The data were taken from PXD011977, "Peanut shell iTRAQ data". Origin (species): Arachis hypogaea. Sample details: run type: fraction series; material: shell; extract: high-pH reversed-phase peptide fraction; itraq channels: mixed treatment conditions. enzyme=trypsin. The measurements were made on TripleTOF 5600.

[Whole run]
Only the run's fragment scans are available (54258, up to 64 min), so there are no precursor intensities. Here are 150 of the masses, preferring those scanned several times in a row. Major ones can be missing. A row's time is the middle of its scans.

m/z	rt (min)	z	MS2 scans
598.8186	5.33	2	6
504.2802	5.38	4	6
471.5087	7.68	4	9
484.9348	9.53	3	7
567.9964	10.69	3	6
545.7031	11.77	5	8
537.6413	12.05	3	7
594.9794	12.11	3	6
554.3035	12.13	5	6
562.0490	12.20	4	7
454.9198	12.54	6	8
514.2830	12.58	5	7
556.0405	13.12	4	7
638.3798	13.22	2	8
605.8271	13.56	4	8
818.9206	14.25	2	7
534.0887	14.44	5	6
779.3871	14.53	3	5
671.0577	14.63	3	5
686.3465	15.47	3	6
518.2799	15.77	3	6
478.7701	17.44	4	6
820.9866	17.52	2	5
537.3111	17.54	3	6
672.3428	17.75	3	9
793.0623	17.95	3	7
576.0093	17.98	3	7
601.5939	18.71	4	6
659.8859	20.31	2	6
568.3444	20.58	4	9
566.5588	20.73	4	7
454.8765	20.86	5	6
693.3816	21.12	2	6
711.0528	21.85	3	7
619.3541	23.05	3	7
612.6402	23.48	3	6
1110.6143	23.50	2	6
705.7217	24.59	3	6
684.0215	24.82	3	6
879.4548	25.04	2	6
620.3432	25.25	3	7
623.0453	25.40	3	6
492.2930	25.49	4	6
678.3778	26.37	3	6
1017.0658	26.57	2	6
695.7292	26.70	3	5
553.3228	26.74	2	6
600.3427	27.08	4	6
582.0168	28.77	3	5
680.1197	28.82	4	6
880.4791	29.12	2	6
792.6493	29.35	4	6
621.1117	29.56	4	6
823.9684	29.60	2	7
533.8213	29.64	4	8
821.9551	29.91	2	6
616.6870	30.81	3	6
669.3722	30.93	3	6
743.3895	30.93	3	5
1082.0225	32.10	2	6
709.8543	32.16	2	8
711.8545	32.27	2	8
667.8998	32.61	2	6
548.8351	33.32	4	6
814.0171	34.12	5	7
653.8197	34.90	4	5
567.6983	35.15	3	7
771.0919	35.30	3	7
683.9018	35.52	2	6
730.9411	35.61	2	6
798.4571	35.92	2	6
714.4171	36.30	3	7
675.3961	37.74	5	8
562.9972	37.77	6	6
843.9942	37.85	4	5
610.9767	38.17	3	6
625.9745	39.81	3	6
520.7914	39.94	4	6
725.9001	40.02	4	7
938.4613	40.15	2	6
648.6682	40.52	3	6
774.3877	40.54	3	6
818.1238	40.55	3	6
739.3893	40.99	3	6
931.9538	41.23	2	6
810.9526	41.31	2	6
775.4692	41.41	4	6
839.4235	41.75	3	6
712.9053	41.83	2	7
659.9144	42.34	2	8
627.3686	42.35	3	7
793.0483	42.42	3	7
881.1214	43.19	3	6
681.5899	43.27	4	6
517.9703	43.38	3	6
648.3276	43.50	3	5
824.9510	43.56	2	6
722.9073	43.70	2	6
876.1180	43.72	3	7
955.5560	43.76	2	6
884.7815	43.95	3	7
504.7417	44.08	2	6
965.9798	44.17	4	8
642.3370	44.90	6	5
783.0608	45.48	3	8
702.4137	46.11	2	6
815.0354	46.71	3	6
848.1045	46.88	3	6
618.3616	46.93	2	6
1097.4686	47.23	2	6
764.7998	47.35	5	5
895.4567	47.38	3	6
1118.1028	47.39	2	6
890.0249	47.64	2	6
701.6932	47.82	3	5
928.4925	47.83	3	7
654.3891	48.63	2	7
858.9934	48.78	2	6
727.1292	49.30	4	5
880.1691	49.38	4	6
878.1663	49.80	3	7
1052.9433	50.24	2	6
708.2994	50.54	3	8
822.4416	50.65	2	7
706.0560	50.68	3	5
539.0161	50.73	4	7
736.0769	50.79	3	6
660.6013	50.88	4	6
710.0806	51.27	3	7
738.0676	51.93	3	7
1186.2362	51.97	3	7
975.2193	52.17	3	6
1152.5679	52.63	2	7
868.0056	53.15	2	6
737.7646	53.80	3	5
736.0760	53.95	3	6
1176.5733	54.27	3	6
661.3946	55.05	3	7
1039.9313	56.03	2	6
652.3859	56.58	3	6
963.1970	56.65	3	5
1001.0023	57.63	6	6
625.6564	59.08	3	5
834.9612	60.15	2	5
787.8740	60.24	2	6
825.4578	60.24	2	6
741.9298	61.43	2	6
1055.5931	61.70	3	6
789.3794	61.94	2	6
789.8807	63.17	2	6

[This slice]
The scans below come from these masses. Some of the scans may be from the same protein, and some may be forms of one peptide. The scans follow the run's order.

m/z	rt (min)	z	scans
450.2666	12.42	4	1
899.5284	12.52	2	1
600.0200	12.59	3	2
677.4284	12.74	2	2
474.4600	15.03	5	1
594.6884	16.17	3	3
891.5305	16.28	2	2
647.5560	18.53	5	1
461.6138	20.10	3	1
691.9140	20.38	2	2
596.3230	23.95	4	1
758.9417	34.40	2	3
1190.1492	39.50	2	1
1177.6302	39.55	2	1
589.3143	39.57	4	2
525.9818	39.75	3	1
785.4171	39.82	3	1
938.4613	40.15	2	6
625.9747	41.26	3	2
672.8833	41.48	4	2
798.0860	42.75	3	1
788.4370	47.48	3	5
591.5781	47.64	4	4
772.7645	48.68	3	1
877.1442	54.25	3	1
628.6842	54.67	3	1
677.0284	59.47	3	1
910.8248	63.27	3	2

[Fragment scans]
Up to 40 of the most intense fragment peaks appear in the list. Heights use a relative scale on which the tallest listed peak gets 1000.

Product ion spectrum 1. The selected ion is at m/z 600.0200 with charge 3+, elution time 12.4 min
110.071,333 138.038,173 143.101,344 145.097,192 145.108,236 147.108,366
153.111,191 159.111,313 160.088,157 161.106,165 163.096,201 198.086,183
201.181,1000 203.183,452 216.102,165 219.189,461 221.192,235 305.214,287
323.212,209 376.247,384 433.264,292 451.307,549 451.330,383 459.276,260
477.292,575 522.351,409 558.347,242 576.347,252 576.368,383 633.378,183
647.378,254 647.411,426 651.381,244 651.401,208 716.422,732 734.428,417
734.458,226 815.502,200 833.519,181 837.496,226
Plausible peptides: {"(itraq8)-ATVASVQSVEAK(itraq8)": "99%"}
Source protein: Lon protease homolog, mitochondrial (Ahy_B09g096340, A0A444XK44)
Matched peaks:
mz,ion
305.214,intact tag
376.247,b1
477.292,b2
522.351,y2
558.347,b3-H2O
576.368,b3
633.378,y3-H2O
647.411,b4
651.401,y3
716.422,b5-H2O
734.428,b5
815.502,b6-H2O
833.519,b6
837.496,y5

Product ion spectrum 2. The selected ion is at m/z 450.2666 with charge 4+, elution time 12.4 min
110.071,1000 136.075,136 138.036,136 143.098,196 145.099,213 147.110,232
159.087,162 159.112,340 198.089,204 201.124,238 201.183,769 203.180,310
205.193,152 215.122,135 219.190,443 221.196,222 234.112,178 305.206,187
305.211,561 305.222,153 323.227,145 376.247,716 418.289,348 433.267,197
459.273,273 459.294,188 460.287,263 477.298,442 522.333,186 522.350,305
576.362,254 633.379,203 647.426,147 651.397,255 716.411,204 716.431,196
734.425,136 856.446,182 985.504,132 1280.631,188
Same neutral mass as scan 1, at another charge and at about the same time. Shared peaks include scan 1's b1, b2, b3, b5, y2 and y3.
Plausible peptides: {"(itraq8)-ATVASVQSVEAK(itraq8)": "99%"}
Source protein: Lon protease homolog, mitochondrial (Ahy_B09g096340, A0A444XK44)
Matched peaks:
mz,ion
305.211,intact tag
376.247,b1
459.294,b2-H2O
477.298,b2
522.350,y2
576.362,b3
633.379,y3-H2O
651.397,y3
716.431,b5-H2O
734.425,b5

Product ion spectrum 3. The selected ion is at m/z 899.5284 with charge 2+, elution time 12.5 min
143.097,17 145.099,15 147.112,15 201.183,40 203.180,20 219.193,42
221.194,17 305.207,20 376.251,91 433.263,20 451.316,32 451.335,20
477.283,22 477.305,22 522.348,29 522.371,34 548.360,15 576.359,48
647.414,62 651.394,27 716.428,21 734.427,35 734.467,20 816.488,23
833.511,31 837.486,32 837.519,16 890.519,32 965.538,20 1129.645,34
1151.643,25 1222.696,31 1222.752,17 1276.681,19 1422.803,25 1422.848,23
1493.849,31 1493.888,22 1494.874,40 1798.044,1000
Same neutral mass as scan 1, at another charge and at about the same time. Recurring here: scan 1's b1, b3, b4, b5, b6, y2, y3 and y5.
Plausible peptides: {"(itraq8)-ATVASVQSVEAK(itraq8)": "99%"}
Source protein: Lon protease homolog, mitochondrial (Ahy_B09g096340, A0A444XK44)
Matched peaks:
mz,ion
376.251,b1
451.316,y1
477.305,b2
522.348,y2
548.360,a3
576.359,b3
647.414,b4
651.394,y3
716.428,b5-H2O
734.427,b5
833.511,b6
837.486,y5
890.519,precursor-H2O++
965.538,y6
1129.645,b9-H2O
1151.643,y8
1222.696,y9
1276.681,b10
1422.803,y11
1798.044,precursor

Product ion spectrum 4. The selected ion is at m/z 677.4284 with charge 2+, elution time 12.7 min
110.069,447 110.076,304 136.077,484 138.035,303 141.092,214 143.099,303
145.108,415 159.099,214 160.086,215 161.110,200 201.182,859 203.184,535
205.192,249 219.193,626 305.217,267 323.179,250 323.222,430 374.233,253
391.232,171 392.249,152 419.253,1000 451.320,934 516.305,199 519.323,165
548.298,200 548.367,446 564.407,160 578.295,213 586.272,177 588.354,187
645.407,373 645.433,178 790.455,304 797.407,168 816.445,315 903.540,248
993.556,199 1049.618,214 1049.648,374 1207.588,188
Plausible peptides: unassigned

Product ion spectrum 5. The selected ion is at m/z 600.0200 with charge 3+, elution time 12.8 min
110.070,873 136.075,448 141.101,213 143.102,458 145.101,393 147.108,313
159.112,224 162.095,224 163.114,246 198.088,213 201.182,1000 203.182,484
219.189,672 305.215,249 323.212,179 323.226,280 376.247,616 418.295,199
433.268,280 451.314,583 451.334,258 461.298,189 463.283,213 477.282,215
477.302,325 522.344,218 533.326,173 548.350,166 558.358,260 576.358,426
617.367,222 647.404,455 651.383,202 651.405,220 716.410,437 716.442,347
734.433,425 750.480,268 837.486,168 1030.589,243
The same precursor as scan 1 and at about the same time. Shared peaks include that scan's b1, b2, b3, b4, b5, y3 and y5.
Plausible peptides: {"(itraq8)-ATVASVQSVEAK(itraq8)": "99%"}
Source protein: Lon protease homolog, mitochondrial (Ahy_B09g096340, A0A444XK44)
Matched peaks:
mz,ion
376.247,b1
451.314,y1
477.302,b2
558.358,b3-H2O
576.358,b3
647.404,b4
651.405,y3
734.433,b5
750.480,y4
837.486,y5
1030.589,b8-H2O

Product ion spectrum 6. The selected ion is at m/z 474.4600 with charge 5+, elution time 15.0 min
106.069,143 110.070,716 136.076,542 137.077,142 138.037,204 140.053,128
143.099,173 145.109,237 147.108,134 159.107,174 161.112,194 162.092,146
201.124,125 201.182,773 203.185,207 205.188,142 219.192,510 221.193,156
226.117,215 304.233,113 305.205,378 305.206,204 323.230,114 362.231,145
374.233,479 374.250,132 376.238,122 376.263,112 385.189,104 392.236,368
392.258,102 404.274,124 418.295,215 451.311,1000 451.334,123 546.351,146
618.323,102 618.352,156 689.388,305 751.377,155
Plausible peptides: no peptide assigned

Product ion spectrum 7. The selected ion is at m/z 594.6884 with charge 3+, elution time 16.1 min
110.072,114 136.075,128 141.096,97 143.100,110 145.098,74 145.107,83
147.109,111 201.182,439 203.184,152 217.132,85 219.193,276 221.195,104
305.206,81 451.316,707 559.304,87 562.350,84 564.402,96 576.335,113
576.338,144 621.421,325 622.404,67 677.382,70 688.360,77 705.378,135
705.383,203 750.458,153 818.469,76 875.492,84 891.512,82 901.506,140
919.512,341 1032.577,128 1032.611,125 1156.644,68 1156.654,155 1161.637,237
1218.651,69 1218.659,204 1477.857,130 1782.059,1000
Plausible peptides: {"(itraq8)-RDELTLEGIK(itraq8)": "99%"}
Source protein: RNA helicase (Ahy_A07g036260, A0A445CFQ1)
Matched peaks:
mz,ion
451.316,y1
564.402,y2
576.338,b2
621.421,y3
677.382,a3
688.360,b3-NH3
705.383,b3
750.458,y4
818.469,b4
891.512,a5
901.506,b5-H2O
919.512,b5
1161.637,b7
1218.659,b8
1782.059,precursor

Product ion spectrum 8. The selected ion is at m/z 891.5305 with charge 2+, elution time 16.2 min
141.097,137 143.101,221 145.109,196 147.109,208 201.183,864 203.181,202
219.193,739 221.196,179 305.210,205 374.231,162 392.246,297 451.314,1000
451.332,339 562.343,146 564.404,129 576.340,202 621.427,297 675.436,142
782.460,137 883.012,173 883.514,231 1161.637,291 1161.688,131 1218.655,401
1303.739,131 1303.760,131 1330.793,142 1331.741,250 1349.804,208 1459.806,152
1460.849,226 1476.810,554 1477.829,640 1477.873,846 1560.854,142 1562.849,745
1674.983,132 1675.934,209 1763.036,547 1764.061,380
The same neutral mass as scan 7, in a different charge state and at about the same time. Shared peaks include scan 7's b2, b7, b8, y1, y2 and y3.
Plausible peptides: {"(itraq8)-RDELTLEGIK(itraq8)": "90%"}
Source protein: RNA helicase (Ahy_A07g036260, A0A445CFQ1)
Matched peaks:
mz,ion
305.210,intact tag
451.314,y1
564.404,y2
576.340,b2
621.427,y3
883.012,precursor-NH3++
883.514,precursor-NH3++ iso1
1161.637,b7
1218.655,b8
1303.739,y9-H2O
1331.741,b9

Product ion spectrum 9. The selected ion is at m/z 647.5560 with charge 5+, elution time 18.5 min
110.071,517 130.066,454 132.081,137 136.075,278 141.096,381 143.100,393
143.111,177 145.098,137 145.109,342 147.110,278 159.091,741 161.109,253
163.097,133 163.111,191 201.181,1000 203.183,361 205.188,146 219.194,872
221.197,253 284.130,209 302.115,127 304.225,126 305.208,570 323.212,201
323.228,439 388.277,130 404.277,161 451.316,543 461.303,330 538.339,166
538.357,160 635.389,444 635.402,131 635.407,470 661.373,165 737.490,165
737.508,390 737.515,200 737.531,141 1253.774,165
Plausible peptides: {"(itraq8)-K(itraq8)PADWDEDEDGLWK(itraq8)PSK(itraq8) at M+1": "85%"}
Source protein: Calreticulin (Ahy_B03g068215, A0A445A8Z7)
Matched peaks:
mz,ion
159.091,imm(W)
451.316,y1
538.357,y2
635.402,y3
661.373,b6++
737.515,b1
1253.774,y5

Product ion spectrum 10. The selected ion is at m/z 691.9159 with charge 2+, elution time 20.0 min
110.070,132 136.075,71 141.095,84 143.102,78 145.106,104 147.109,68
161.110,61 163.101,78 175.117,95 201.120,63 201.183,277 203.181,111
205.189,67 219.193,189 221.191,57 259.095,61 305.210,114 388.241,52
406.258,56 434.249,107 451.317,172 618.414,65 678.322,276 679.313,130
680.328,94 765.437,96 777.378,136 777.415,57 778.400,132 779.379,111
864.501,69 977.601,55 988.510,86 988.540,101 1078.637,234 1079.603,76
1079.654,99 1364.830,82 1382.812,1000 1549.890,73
Plausible peptides: {"(itraq8)-TLVVQYSIR": "90%"}
Source protein: Calreticulin (Ahy_B03g068215, A0A445A8Z7)
Matched peaks:
mz,ion
136.075,imm(Y)
175.117,y1
406.258,b1
618.414,b3
765.437,y6
864.501,y7

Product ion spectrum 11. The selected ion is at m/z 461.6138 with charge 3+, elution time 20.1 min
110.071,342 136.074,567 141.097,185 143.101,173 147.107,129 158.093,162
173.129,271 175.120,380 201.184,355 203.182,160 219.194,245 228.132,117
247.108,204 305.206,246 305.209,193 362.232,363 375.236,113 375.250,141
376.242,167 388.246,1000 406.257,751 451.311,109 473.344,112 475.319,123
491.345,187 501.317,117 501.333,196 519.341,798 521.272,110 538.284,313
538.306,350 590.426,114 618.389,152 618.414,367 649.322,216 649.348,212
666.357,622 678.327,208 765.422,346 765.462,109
Same neutral mass as scan 10, at another charge and at about the same time. Shared peaks include scan 10's b1, b3, y1 and y6.
Plausible peptides: {"(itraq8)-TLVVQYSIR": "99%"}
Source protein: Calreticulin (Ahy_B03g068215, A0A445A8Z7)
Matched peaks:
mz,ion
136.074,imm(Y)
158.093,y1-NH3
175.120,y1
375.236,y3
406.257,b1
491.345,a2
501.333,b2-H2O
519.341,b2
521.272,y4-NH3
538.306,y4
590.426,a3
618.414,b3
649.322,y5-NH3
666.357,y5
765.422,y6

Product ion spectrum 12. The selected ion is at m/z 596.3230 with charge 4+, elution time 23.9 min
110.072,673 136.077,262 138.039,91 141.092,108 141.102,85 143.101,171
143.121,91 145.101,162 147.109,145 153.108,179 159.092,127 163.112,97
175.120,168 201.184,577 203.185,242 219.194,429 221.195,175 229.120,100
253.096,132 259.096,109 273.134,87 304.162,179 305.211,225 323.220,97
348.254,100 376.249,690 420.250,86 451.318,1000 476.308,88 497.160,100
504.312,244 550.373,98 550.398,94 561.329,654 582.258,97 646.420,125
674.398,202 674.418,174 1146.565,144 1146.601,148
Plausible peptides: {"(itraq8)-AQGILDEDHYGLTDVK(itraq8)": "90%"}
Source protein: Lon protease homolog, mitochondrial (Ahy_B09g096340, A0A444XK44)
Matched peaks:
mz,ion
110.072,imm(H)
136.077,imm(Y)
229.120,internal LD
253.096,internal DH
305.211,intact tag
348.254,a1
376.249,b1
451.318,y1
476.308,a2
497.160,internal DEDH
504.312,b2
561.329,b3
646.420,a4
674.418,b4
1146.601,b8

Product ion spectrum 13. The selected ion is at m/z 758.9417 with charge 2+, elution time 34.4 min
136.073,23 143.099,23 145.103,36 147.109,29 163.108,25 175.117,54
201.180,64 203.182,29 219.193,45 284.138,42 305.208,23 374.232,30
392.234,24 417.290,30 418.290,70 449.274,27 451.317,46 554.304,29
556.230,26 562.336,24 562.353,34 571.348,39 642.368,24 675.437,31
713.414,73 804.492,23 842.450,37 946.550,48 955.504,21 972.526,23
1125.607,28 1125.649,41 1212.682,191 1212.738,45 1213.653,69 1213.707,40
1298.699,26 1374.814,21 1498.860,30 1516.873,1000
Plausible peptides: {"(itraq8)-SGLIEAAPWIR": "99%"}
Source protein: Nucleobase-ascorbate transporter (Ahy_B01g054937, A0A445AUI9)
Matched peaks:
mz,ion
175.117,y1
449.274,b2
554.304,y4-NH3
562.353,b3
642.368,y5
675.437,b4
713.414,y6
804.492,b5
842.450,y7
946.550,b7
1125.649,y10

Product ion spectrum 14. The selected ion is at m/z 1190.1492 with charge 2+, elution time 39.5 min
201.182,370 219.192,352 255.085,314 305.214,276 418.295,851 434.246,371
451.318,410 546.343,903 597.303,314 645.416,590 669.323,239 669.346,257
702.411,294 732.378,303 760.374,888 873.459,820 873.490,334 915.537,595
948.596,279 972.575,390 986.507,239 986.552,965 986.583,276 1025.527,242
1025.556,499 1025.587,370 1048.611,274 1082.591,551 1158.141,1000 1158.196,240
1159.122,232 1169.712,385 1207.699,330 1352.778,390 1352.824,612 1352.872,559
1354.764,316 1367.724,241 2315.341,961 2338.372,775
Plausible peptides: {"(itraq8)-IQVGVFSATM(ox)PPEALEITR": "90%"}
Source protein: RNA helicase (Ahy_A07g036260, A0A445CFQ1)
Matched peaks:
mz,ion
305.214,intact tag
418.295,b1
645.416,b3
702.411,y6
948.596,b6
1025.556,y9
1158.141,precursor-CH4SO++
1207.699,b9

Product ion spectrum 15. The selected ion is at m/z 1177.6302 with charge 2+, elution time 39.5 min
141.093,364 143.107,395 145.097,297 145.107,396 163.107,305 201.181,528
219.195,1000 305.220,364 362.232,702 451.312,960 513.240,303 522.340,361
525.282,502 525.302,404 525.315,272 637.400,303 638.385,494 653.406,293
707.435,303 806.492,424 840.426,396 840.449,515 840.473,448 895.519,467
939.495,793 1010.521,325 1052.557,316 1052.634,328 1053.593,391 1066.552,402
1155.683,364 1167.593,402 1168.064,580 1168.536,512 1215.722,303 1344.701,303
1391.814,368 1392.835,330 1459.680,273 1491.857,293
Plausible peptides: {"(itraq8)-GYISDVIYEDEIMAK(itraq8)": "99%"}
Source protein: Peptidase S49 domain-containing protein (Ahy_A01g000265, A0A445EJV1)
Matched peaks:
mz,ion
362.232,b1
451.312,y1
525.302,b2
638.385,b3
653.406,y3
840.449,b5
895.519,y5
939.495,b6
1344.701,b9

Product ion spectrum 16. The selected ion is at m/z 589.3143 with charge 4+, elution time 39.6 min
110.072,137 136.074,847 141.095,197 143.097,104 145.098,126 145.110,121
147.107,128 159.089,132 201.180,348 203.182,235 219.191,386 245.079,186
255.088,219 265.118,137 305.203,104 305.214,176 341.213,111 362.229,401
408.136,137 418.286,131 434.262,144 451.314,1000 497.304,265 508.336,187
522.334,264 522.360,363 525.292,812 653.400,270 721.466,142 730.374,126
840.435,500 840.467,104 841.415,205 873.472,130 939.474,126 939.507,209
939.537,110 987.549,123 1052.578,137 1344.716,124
Same neutral mass as scan 15, in a different charge state and at about the same time. Recurring here: scan 15's b1, b2, b5, b6, b9, y1 and y3.
Plausible peptides: {"(itraq8)-GYISDVIYEDEIMAK(itraq8)": "99%"}
Source protein: Peptidase S49 domain-containing protein (Ahy_A01g000265, A0A445EJV1)
Matched peaks:
mz,ion
136.074,imm(Y)
362.229,b1
408.136,internal YED
451.314,y1
497.304,a2
522.360,y2
525.292,b2
653.400,y3
840.435,b5
939.507,b6
1052.578,b7
1344.716,b9

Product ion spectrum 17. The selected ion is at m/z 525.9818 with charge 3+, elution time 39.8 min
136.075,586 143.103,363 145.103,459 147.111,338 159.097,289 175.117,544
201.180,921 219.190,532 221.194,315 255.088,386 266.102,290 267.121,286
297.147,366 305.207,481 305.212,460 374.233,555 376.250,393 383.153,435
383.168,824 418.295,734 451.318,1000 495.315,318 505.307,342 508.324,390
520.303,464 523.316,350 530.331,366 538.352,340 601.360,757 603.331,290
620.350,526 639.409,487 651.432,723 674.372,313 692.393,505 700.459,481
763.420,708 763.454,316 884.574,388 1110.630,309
Plausible peptides: {"(itraq8)-SQTAALVAEIIR": "99%"}
Source protein: Uncharacterized protein (Ahy_A06g027458, A0A445CNS5)
Matched peaks:
mz,ion
175.117,y1
305.212,intact tag
520.303,b2
530.331,y4
601.360,y5
603.331,b3-H2O
674.372,b4-H2O
692.393,b4
763.420,b5

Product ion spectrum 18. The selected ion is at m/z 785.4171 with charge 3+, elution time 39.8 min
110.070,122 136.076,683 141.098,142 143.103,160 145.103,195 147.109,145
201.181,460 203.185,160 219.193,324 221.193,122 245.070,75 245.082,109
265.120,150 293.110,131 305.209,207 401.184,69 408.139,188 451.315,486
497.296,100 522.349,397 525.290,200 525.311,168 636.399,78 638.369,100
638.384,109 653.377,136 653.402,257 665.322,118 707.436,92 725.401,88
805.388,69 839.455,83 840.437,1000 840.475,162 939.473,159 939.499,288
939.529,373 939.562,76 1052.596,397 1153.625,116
The same neutral mass as scan 16, in a different charge state and at about the same time. Shared peaks include that scan's b2, b5, b6, b7, y1, y2 and y3.
Plausible peptides: {"(itraq8)-GYISDVIYEDEIMAK(itraq8)": "99%"}
Source protein: Peptidase S49 domain-containing protein (Ahy_A01g000265, A0A445EJV1)
Matched peaks:
mz,ion
136.076,imm(Y)
293.110,internal YE
305.209,intact tag
408.139,internal YED
451.315,y1
497.296,a2
522.349,y2
525.290,b2
638.384,b3
653.402,y3
725.401,b4
840.437,b5
939.499,b6
1052.596,b7

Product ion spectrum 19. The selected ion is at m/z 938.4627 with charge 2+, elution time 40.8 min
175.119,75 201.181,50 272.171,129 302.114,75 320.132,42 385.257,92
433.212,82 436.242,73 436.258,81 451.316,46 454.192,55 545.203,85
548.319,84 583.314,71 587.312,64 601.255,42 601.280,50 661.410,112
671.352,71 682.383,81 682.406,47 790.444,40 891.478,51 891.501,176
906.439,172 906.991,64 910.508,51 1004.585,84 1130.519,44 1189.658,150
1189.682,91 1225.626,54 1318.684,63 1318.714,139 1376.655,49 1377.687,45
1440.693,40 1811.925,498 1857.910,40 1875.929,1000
Plausible peptides: {"(itraq8)-MFVLDEADEM(ox)LSR": "90%"}
Source protein: RNA helicase (Ahy_A07g036260, A0A445CFQ1)
Matched peaks:
mz,ion
175.119,y1
436.258,b1
583.314,b2
682.383,b3
910.508,b5
1225.626,b8
1440.693,y12
1875.929,precursor

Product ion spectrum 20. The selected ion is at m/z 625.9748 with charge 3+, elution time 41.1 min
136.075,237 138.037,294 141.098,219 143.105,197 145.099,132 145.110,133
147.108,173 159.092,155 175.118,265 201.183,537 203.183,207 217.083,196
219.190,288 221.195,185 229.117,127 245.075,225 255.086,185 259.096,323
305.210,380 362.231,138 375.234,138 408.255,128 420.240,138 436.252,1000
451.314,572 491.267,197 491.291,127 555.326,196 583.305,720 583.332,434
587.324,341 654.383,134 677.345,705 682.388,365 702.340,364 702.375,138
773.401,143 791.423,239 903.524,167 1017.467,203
The same neutral mass as scan 19, at another charge and at about the same time. The peaks in common include that scan's b1, b3 and y1.
Plausible peptides: {"(itraq8)-MFVLDEADEM(ox)LSR": "90%"}
Source protein: RNA helicase (Ahy_A07g036260, A0A445CFQ1)
Matched peaks:
mz,ion
175.118,y1
305.210,intact tag
375.234,y3
408.255,a1
436.252,b1
555.326,a2
682.388,b3
702.340,y6-CH4SO

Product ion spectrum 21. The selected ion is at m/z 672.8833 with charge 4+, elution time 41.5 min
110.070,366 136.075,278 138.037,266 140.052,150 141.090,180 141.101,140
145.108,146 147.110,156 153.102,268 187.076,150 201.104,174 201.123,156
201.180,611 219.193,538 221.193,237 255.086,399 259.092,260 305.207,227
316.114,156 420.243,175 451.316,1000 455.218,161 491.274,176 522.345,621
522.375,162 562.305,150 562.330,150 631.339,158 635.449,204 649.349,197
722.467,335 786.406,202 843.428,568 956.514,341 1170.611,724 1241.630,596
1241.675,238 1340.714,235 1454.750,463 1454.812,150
Plausible peptides: {"(itraq8)-DAASHGLVDAVGGLSQAISIAK(itraq8)": "99%"}
Source protein: Peptidase S49 domain-containing protein (Ahy_A01g000265, A0A445EJV1)
Matched peaks:
mz,ion
110.070,imm(H)
201.123,internal LS
420.243,b1
451.316,y1
491.274,b2
522.345,y2
562.305,b3
631.339,b4-H2O
635.449,y3
649.349,b4
722.467,y4
786.406,b5
843.428,b6
956.514,b7
1170.611,b9
1241.630,b10
1340.714,b11
1454.750,b13

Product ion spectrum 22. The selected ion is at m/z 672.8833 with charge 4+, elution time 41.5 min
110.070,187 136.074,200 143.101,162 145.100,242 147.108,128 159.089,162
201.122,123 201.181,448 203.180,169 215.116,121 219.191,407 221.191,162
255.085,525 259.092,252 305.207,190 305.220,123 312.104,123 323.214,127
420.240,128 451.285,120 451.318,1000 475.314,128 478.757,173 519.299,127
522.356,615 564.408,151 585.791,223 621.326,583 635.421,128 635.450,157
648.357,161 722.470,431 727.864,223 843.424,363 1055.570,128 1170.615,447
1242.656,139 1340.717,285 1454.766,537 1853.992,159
Same precursor as scan 21 and at about the same time. The peaks in common include scan 21's b6, b9, b11, b13, y1, y2, y3 and y4.
Plausible peptides: {"(itraq8)-DAASHGLVDAVGGLSQAISIAK(itraq8)": "99%"}
Source protein: Peptidase S49 domain-containing protein (Ahy_A01g000265, A0A445EJV1)
Matched peaks:
mz,ion
110.070,imm(H)
201.122,internal LS
420.240,b1
451.318,y1
478.757,b7++
522.356,y2
621.326,b10++
635.450,y3
722.470,y4
843.424,b6
1055.570,b8
1170.615,b9
1340.717,b11
1454.766,b13
1853.992,b17

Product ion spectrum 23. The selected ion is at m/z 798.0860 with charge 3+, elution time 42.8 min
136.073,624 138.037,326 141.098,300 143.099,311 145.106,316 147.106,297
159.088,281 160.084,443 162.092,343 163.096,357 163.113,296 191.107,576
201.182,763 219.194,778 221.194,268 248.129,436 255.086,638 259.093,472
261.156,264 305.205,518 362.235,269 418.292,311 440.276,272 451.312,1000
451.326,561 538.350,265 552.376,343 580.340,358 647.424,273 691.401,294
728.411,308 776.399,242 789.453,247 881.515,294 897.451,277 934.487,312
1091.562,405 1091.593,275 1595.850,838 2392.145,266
Plausible peptides: not identified

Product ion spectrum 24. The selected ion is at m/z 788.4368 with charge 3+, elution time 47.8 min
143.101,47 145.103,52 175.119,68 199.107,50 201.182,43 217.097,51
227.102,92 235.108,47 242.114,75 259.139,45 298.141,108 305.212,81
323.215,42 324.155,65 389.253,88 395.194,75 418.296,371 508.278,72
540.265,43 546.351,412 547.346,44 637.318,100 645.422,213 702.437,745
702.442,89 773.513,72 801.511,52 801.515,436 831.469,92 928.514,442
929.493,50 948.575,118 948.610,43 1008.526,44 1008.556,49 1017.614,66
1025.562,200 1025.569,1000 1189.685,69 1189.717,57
Against scan 14, this peptide measures about 16.00 Da lighter. Shared peaks include that scan's b1, b3, b6 and y9.
Plausible peptides: {"(itraq8)-IQVGVFSATMPPEALEITR": "99%"}
Source protein: RNA helicase (Ahy_A07g036260, A0A445CFQ1)
Matched peaks:
mz,ion
175.119,y1
199.107,internal PE-CO
217.097,internal FS-H2O
227.102,internal PE
235.108,internal FS
259.139,y2-NH3
298.141,internal PEA
305.212,intact tag
324.155,internal PPE
389.253,y3
395.194,internal PPEA
418.296,b1
508.278,internal PPEAL
540.265,internal PEALE
546.351,b2
637.318,internal PPEALE
645.422,b3
702.442,b4
773.513,a5
801.515,b5
831.469,y7
928.514,y8
948.575,b6
1008.526,y9-NH3
1017.614,b7-H2O
1025.562,y9
1189.685,b9-H2O

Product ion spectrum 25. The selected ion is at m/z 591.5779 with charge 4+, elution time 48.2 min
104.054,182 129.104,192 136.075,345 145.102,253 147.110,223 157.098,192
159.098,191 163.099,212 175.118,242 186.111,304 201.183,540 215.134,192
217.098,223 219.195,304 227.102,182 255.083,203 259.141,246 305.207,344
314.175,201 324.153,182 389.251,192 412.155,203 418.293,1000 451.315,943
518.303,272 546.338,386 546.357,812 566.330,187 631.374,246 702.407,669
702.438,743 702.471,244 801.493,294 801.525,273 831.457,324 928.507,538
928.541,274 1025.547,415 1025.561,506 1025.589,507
Same neutral mass as scan 24, at another charge and at about the same time. Shared peaks include that scan's b2, b4, b5, y1, y3, y7, y8 and y9.
Plausible peptides: {"(itraq8)-IQVGVFSATMPPEALEITR": "99%"}
Source protein: RNA helicase (Ahy_A07g036260, A0A445CFQ1)
Matched peaks:
mz,ion
104.054,imm(M)
157.098,internal VG
175.118,y1
227.102,internal PE
259.141,y2-NH3
324.153,internal PPE
389.251,y3
418.293,b1
518.303,y4
546.357,b2
631.374,y5
702.407,y6
702.438,b4
801.525,b5
831.457,y7
928.507,y8
1025.561,y9

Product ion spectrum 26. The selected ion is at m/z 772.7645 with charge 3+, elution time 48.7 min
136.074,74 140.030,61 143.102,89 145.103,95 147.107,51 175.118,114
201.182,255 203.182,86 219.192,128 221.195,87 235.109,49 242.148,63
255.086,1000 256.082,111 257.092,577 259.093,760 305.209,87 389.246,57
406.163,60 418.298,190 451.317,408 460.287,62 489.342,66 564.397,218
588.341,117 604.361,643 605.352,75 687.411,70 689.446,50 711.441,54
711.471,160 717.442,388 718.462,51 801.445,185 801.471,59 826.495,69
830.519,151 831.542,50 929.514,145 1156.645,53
Plausible peptides: {"(itraq8)-LADILQSDNLQNVQALTR": "99%"}
Source protein: RNA uridylyltransferase (Ahy_A02g006166, A0A445E8W4)
Matched peaks:
mz,ion
175.118,y1
305.209,intact tag
389.246,y3
418.298,b1
460.287,y4
489.342,b2
588.341,y5
604.361,b3
687.411,y6
689.446,a4
717.442,b4
801.445,y7
830.519,b5
929.514,y8
1156.645,y10

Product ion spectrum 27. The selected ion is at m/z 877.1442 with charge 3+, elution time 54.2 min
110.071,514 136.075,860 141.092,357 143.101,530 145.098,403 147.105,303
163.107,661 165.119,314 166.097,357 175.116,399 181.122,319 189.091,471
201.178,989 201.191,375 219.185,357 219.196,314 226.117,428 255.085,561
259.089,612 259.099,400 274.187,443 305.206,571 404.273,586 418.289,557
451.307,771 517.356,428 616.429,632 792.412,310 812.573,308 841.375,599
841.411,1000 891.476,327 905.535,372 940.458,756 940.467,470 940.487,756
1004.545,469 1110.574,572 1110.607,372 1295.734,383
Plausible peptides: {"(itraq8)-DSGYNVLGLSTTIGDSFFK(itraq8)": "60%"}
Source protein: Uncharacterized protein (Ahy_A06g027458, A0A445CNS5), if the peptide is right
Matched peaks:
mz,ion
136.075,imm(Y)
841.411,b5
940.467,b6
1004.545,y6
1110.574,b8

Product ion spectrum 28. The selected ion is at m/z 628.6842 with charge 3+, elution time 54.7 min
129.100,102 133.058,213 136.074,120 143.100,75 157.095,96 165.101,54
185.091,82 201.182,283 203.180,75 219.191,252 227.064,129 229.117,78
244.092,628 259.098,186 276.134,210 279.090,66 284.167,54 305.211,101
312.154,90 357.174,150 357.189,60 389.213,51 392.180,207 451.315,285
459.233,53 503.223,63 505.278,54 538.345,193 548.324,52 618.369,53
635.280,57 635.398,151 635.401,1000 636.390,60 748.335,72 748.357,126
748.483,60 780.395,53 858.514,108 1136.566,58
Plausible peptides: {"DQIYDIFQLLPSK(itraq8)": "99%"}
Source protein: RNA helicase (Ahy_A07g036260, A0A445CFQ1)
Matched peaks:
mz,ion
136.074,imm(Y)
157.095,internal PS-CO
185.091,internal PS
227.064,b2-NH3
229.117,internal DI
244.092,b2
276.134,internal FQ
305.211,intact tag
357.174,b3
392.180,internal IYD
451.315,y1
538.345,y2
618.369,y3-NH3
635.401,y3
748.357,b6
748.483,y4
1136.566,b9

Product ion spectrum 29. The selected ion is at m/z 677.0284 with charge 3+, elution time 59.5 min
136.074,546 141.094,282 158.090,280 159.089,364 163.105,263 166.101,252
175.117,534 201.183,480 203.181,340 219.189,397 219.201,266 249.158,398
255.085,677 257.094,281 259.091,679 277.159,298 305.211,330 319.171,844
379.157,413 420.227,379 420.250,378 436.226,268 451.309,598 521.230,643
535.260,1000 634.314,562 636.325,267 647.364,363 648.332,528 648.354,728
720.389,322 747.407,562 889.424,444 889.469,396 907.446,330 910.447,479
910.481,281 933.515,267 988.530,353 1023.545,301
Plausible peptides: {"(itraq8)-N(deam)DLASTVIYLISDGSR": "98%"}
Source protein: Uncharacterized protein (Ahy_A06g030169, A0A445CVG4)
Matched peaks:
mz,ion
136.074,imm(Y)
158.090,y1-NH3
175.117,y1
305.211,intact tag
319.171,y3
521.230,y5
535.260,b2
634.314,y6
648.354,b3
747.407,y7
889.469,b6-H2O
910.447,y8
988.530,b7-H2O
1023.545,y9

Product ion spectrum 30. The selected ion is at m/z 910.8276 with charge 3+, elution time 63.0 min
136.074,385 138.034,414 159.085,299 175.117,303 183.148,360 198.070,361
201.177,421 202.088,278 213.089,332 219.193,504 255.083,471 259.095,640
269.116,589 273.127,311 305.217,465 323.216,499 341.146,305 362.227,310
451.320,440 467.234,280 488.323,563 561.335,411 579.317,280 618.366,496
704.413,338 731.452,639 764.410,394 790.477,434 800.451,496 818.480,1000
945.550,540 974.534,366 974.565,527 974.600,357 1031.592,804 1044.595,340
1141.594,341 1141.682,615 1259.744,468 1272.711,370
Plausible peptides: {"(itraq8)-GQAGLSPENLAEDLGPLFESIIR": "90%"}
Source protein: Tr-type G domain-containing protein (Ahy_B02g060289, A0A445AIA8)
Matched peaks:
mz,ion
175.117,y1
341.146,internal PEN
362.227,b1
488.323,y4
561.335,b3
790.477,a6
800.451,b6-H2O
818.480,b6
974.565,y8
1031.592,y9
1141.594,b9-NH3

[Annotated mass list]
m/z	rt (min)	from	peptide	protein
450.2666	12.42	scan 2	(itraq8)-ATVASVQSVEAK(itraq8)	Lon protease homolog, mitochondrial (A0A444XK44)
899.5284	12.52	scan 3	(itraq8)-ATVASVQSVEAK(itraq8)	Lon protease homolog, mitochondrial (A0A444XK44)
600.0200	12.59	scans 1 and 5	(itraq8)-ATVASVQSVEAK(itraq8)	Lon protease homolog, mitochondrial (A0A444XK44)
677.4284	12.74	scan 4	unlabelled	-
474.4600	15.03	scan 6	unlabelled	-
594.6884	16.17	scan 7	(itraq8)-RDELTLEGIK(itraq8)	RNA helicase (A0A445CFQ1)
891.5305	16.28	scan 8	(itraq8)-RDELTLEGIK(itraq8)	RNA helicase (A0A445CFQ1)
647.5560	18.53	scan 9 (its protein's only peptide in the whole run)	(itraq8)-K(itraq8)PADWDEDEDGLWK(itraq8)PSK(itraq8) at M+1	Calreticulin (A0A445A8Z7) (rests on one peptide)
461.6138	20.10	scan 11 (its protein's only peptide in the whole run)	(itraq8)-TLVVQYSIR	Calreticulin (A0A445A8Z7) (rests on one peptide)
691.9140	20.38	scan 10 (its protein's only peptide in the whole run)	(itraq8)-TLVVQYSIR	Calreticulin (A0A445A8Z7) (rests on one peptide)
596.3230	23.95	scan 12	(itraq8)-AQGILDEDHYGLTDVK(itraq8)	Lon protease homolog, mitochondrial (A0A444XK44)
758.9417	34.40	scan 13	(itraq8)-SGLIEAAPWIR	Nucleobase-ascorbate transporter (A0A445AUI9)
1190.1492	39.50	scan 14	(itraq8)-IQVGVFSATM(ox)PPEALEITR	RNA helicase (A0A445CFQ1)
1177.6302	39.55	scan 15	(itraq8)-GYISDVIYEDEIMAK(itraq8)	Peptidase S49 domain-containing protein (A0A445EJV1)
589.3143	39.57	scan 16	(itraq8)-GYISDVIYEDEIMAK(itraq8)	Peptidase S49 domain-containing protein (A0A445EJV1)
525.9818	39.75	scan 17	(itraq8)-SQTAALVAEIIR	Uncharacterized protein (A0A445CNS5)
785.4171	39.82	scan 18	(itraq8)-GYISDVIYEDEIMAK(itraq8)	Peptidase S49 domain-containing protein (A0A445EJV1)
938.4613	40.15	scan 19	(itraq8)-MFVLDEADEM(ox)LSR	RNA helicase (A0A445CFQ1)
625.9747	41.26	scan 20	(itraq8)-MFVLDEADEM(ox)LSR	RNA helicase (A0A445CFQ1)
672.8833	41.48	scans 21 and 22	(itraq8)-DAASHGLVDAVGGLSQAISIAK(itraq8)	Peptidase S49 domain-containing protein (A0A445EJV1)
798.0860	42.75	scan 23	unlabelled	-
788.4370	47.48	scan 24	(itraq8)-IQVGVFSATMPPEALEITR	RNA helicase (A0A445CFQ1)
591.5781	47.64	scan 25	(itraq8)-IQVGVFSATMPPEALEITR	RNA helicase (A0A445CFQ1)
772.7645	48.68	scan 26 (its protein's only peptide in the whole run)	(itraq8)-LADILQSDNLQNVQALTR	RNA uridylyltransferase (A0A445E8W4) (rests on one peptide)
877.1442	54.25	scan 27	(itraq8)-DSGYNVLGLSTTIGDSFFK(itraq8) (uncertain)	Uncharacterized protein (A0A445CNS5), if the peptide is right
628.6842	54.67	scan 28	DQIYDIFQLLPSK(itraq8)	RNA helicase (A0A445CFQ1)
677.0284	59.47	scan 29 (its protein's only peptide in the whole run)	(itraq8)-N(deam)DLASTVIYLISDGSR	Uncharacterized protein (A0A445CVG4) (rests on one peptide)
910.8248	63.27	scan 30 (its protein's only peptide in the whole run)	(itraq8)-GQAGLSPENLAEDLGPLFESIIR	Tr-type G domain-containing protein (A0A445AIA8) (rests on one peptide)

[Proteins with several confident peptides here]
- Scans 1, 2, 3, 5 and 12: 2 peptides of Lon protease homolog, mitochondrial (Ahy_B09g096340, A0A444XK44). These scans cover residues 435-450 and 687-698 of its 995 residues.
- Scans 7, 8, 14, 19, 20, 24, 25 and 28: 4 peptides of RNA helicase (Ahy_A07g036260, A0A445CFQ1). These scans cover residues 609-621, 625-656 and 669-678 of its 837 residues.
- Scans 9, 10 and 11: 2 peptides of Calreticulin (Ahy_B03g068215, A0A445A8Z7). These scans cover residues 101-109 and 261-277 of its 447 residues.
- Scans 15, 16, 18, 21 and 22: 2 peptides of Peptidase S49 domain-containing protein (Ahy_A01g000265, A0A445EJV1). These scans cover residues 298-312 and 543-564 of its 635 residues.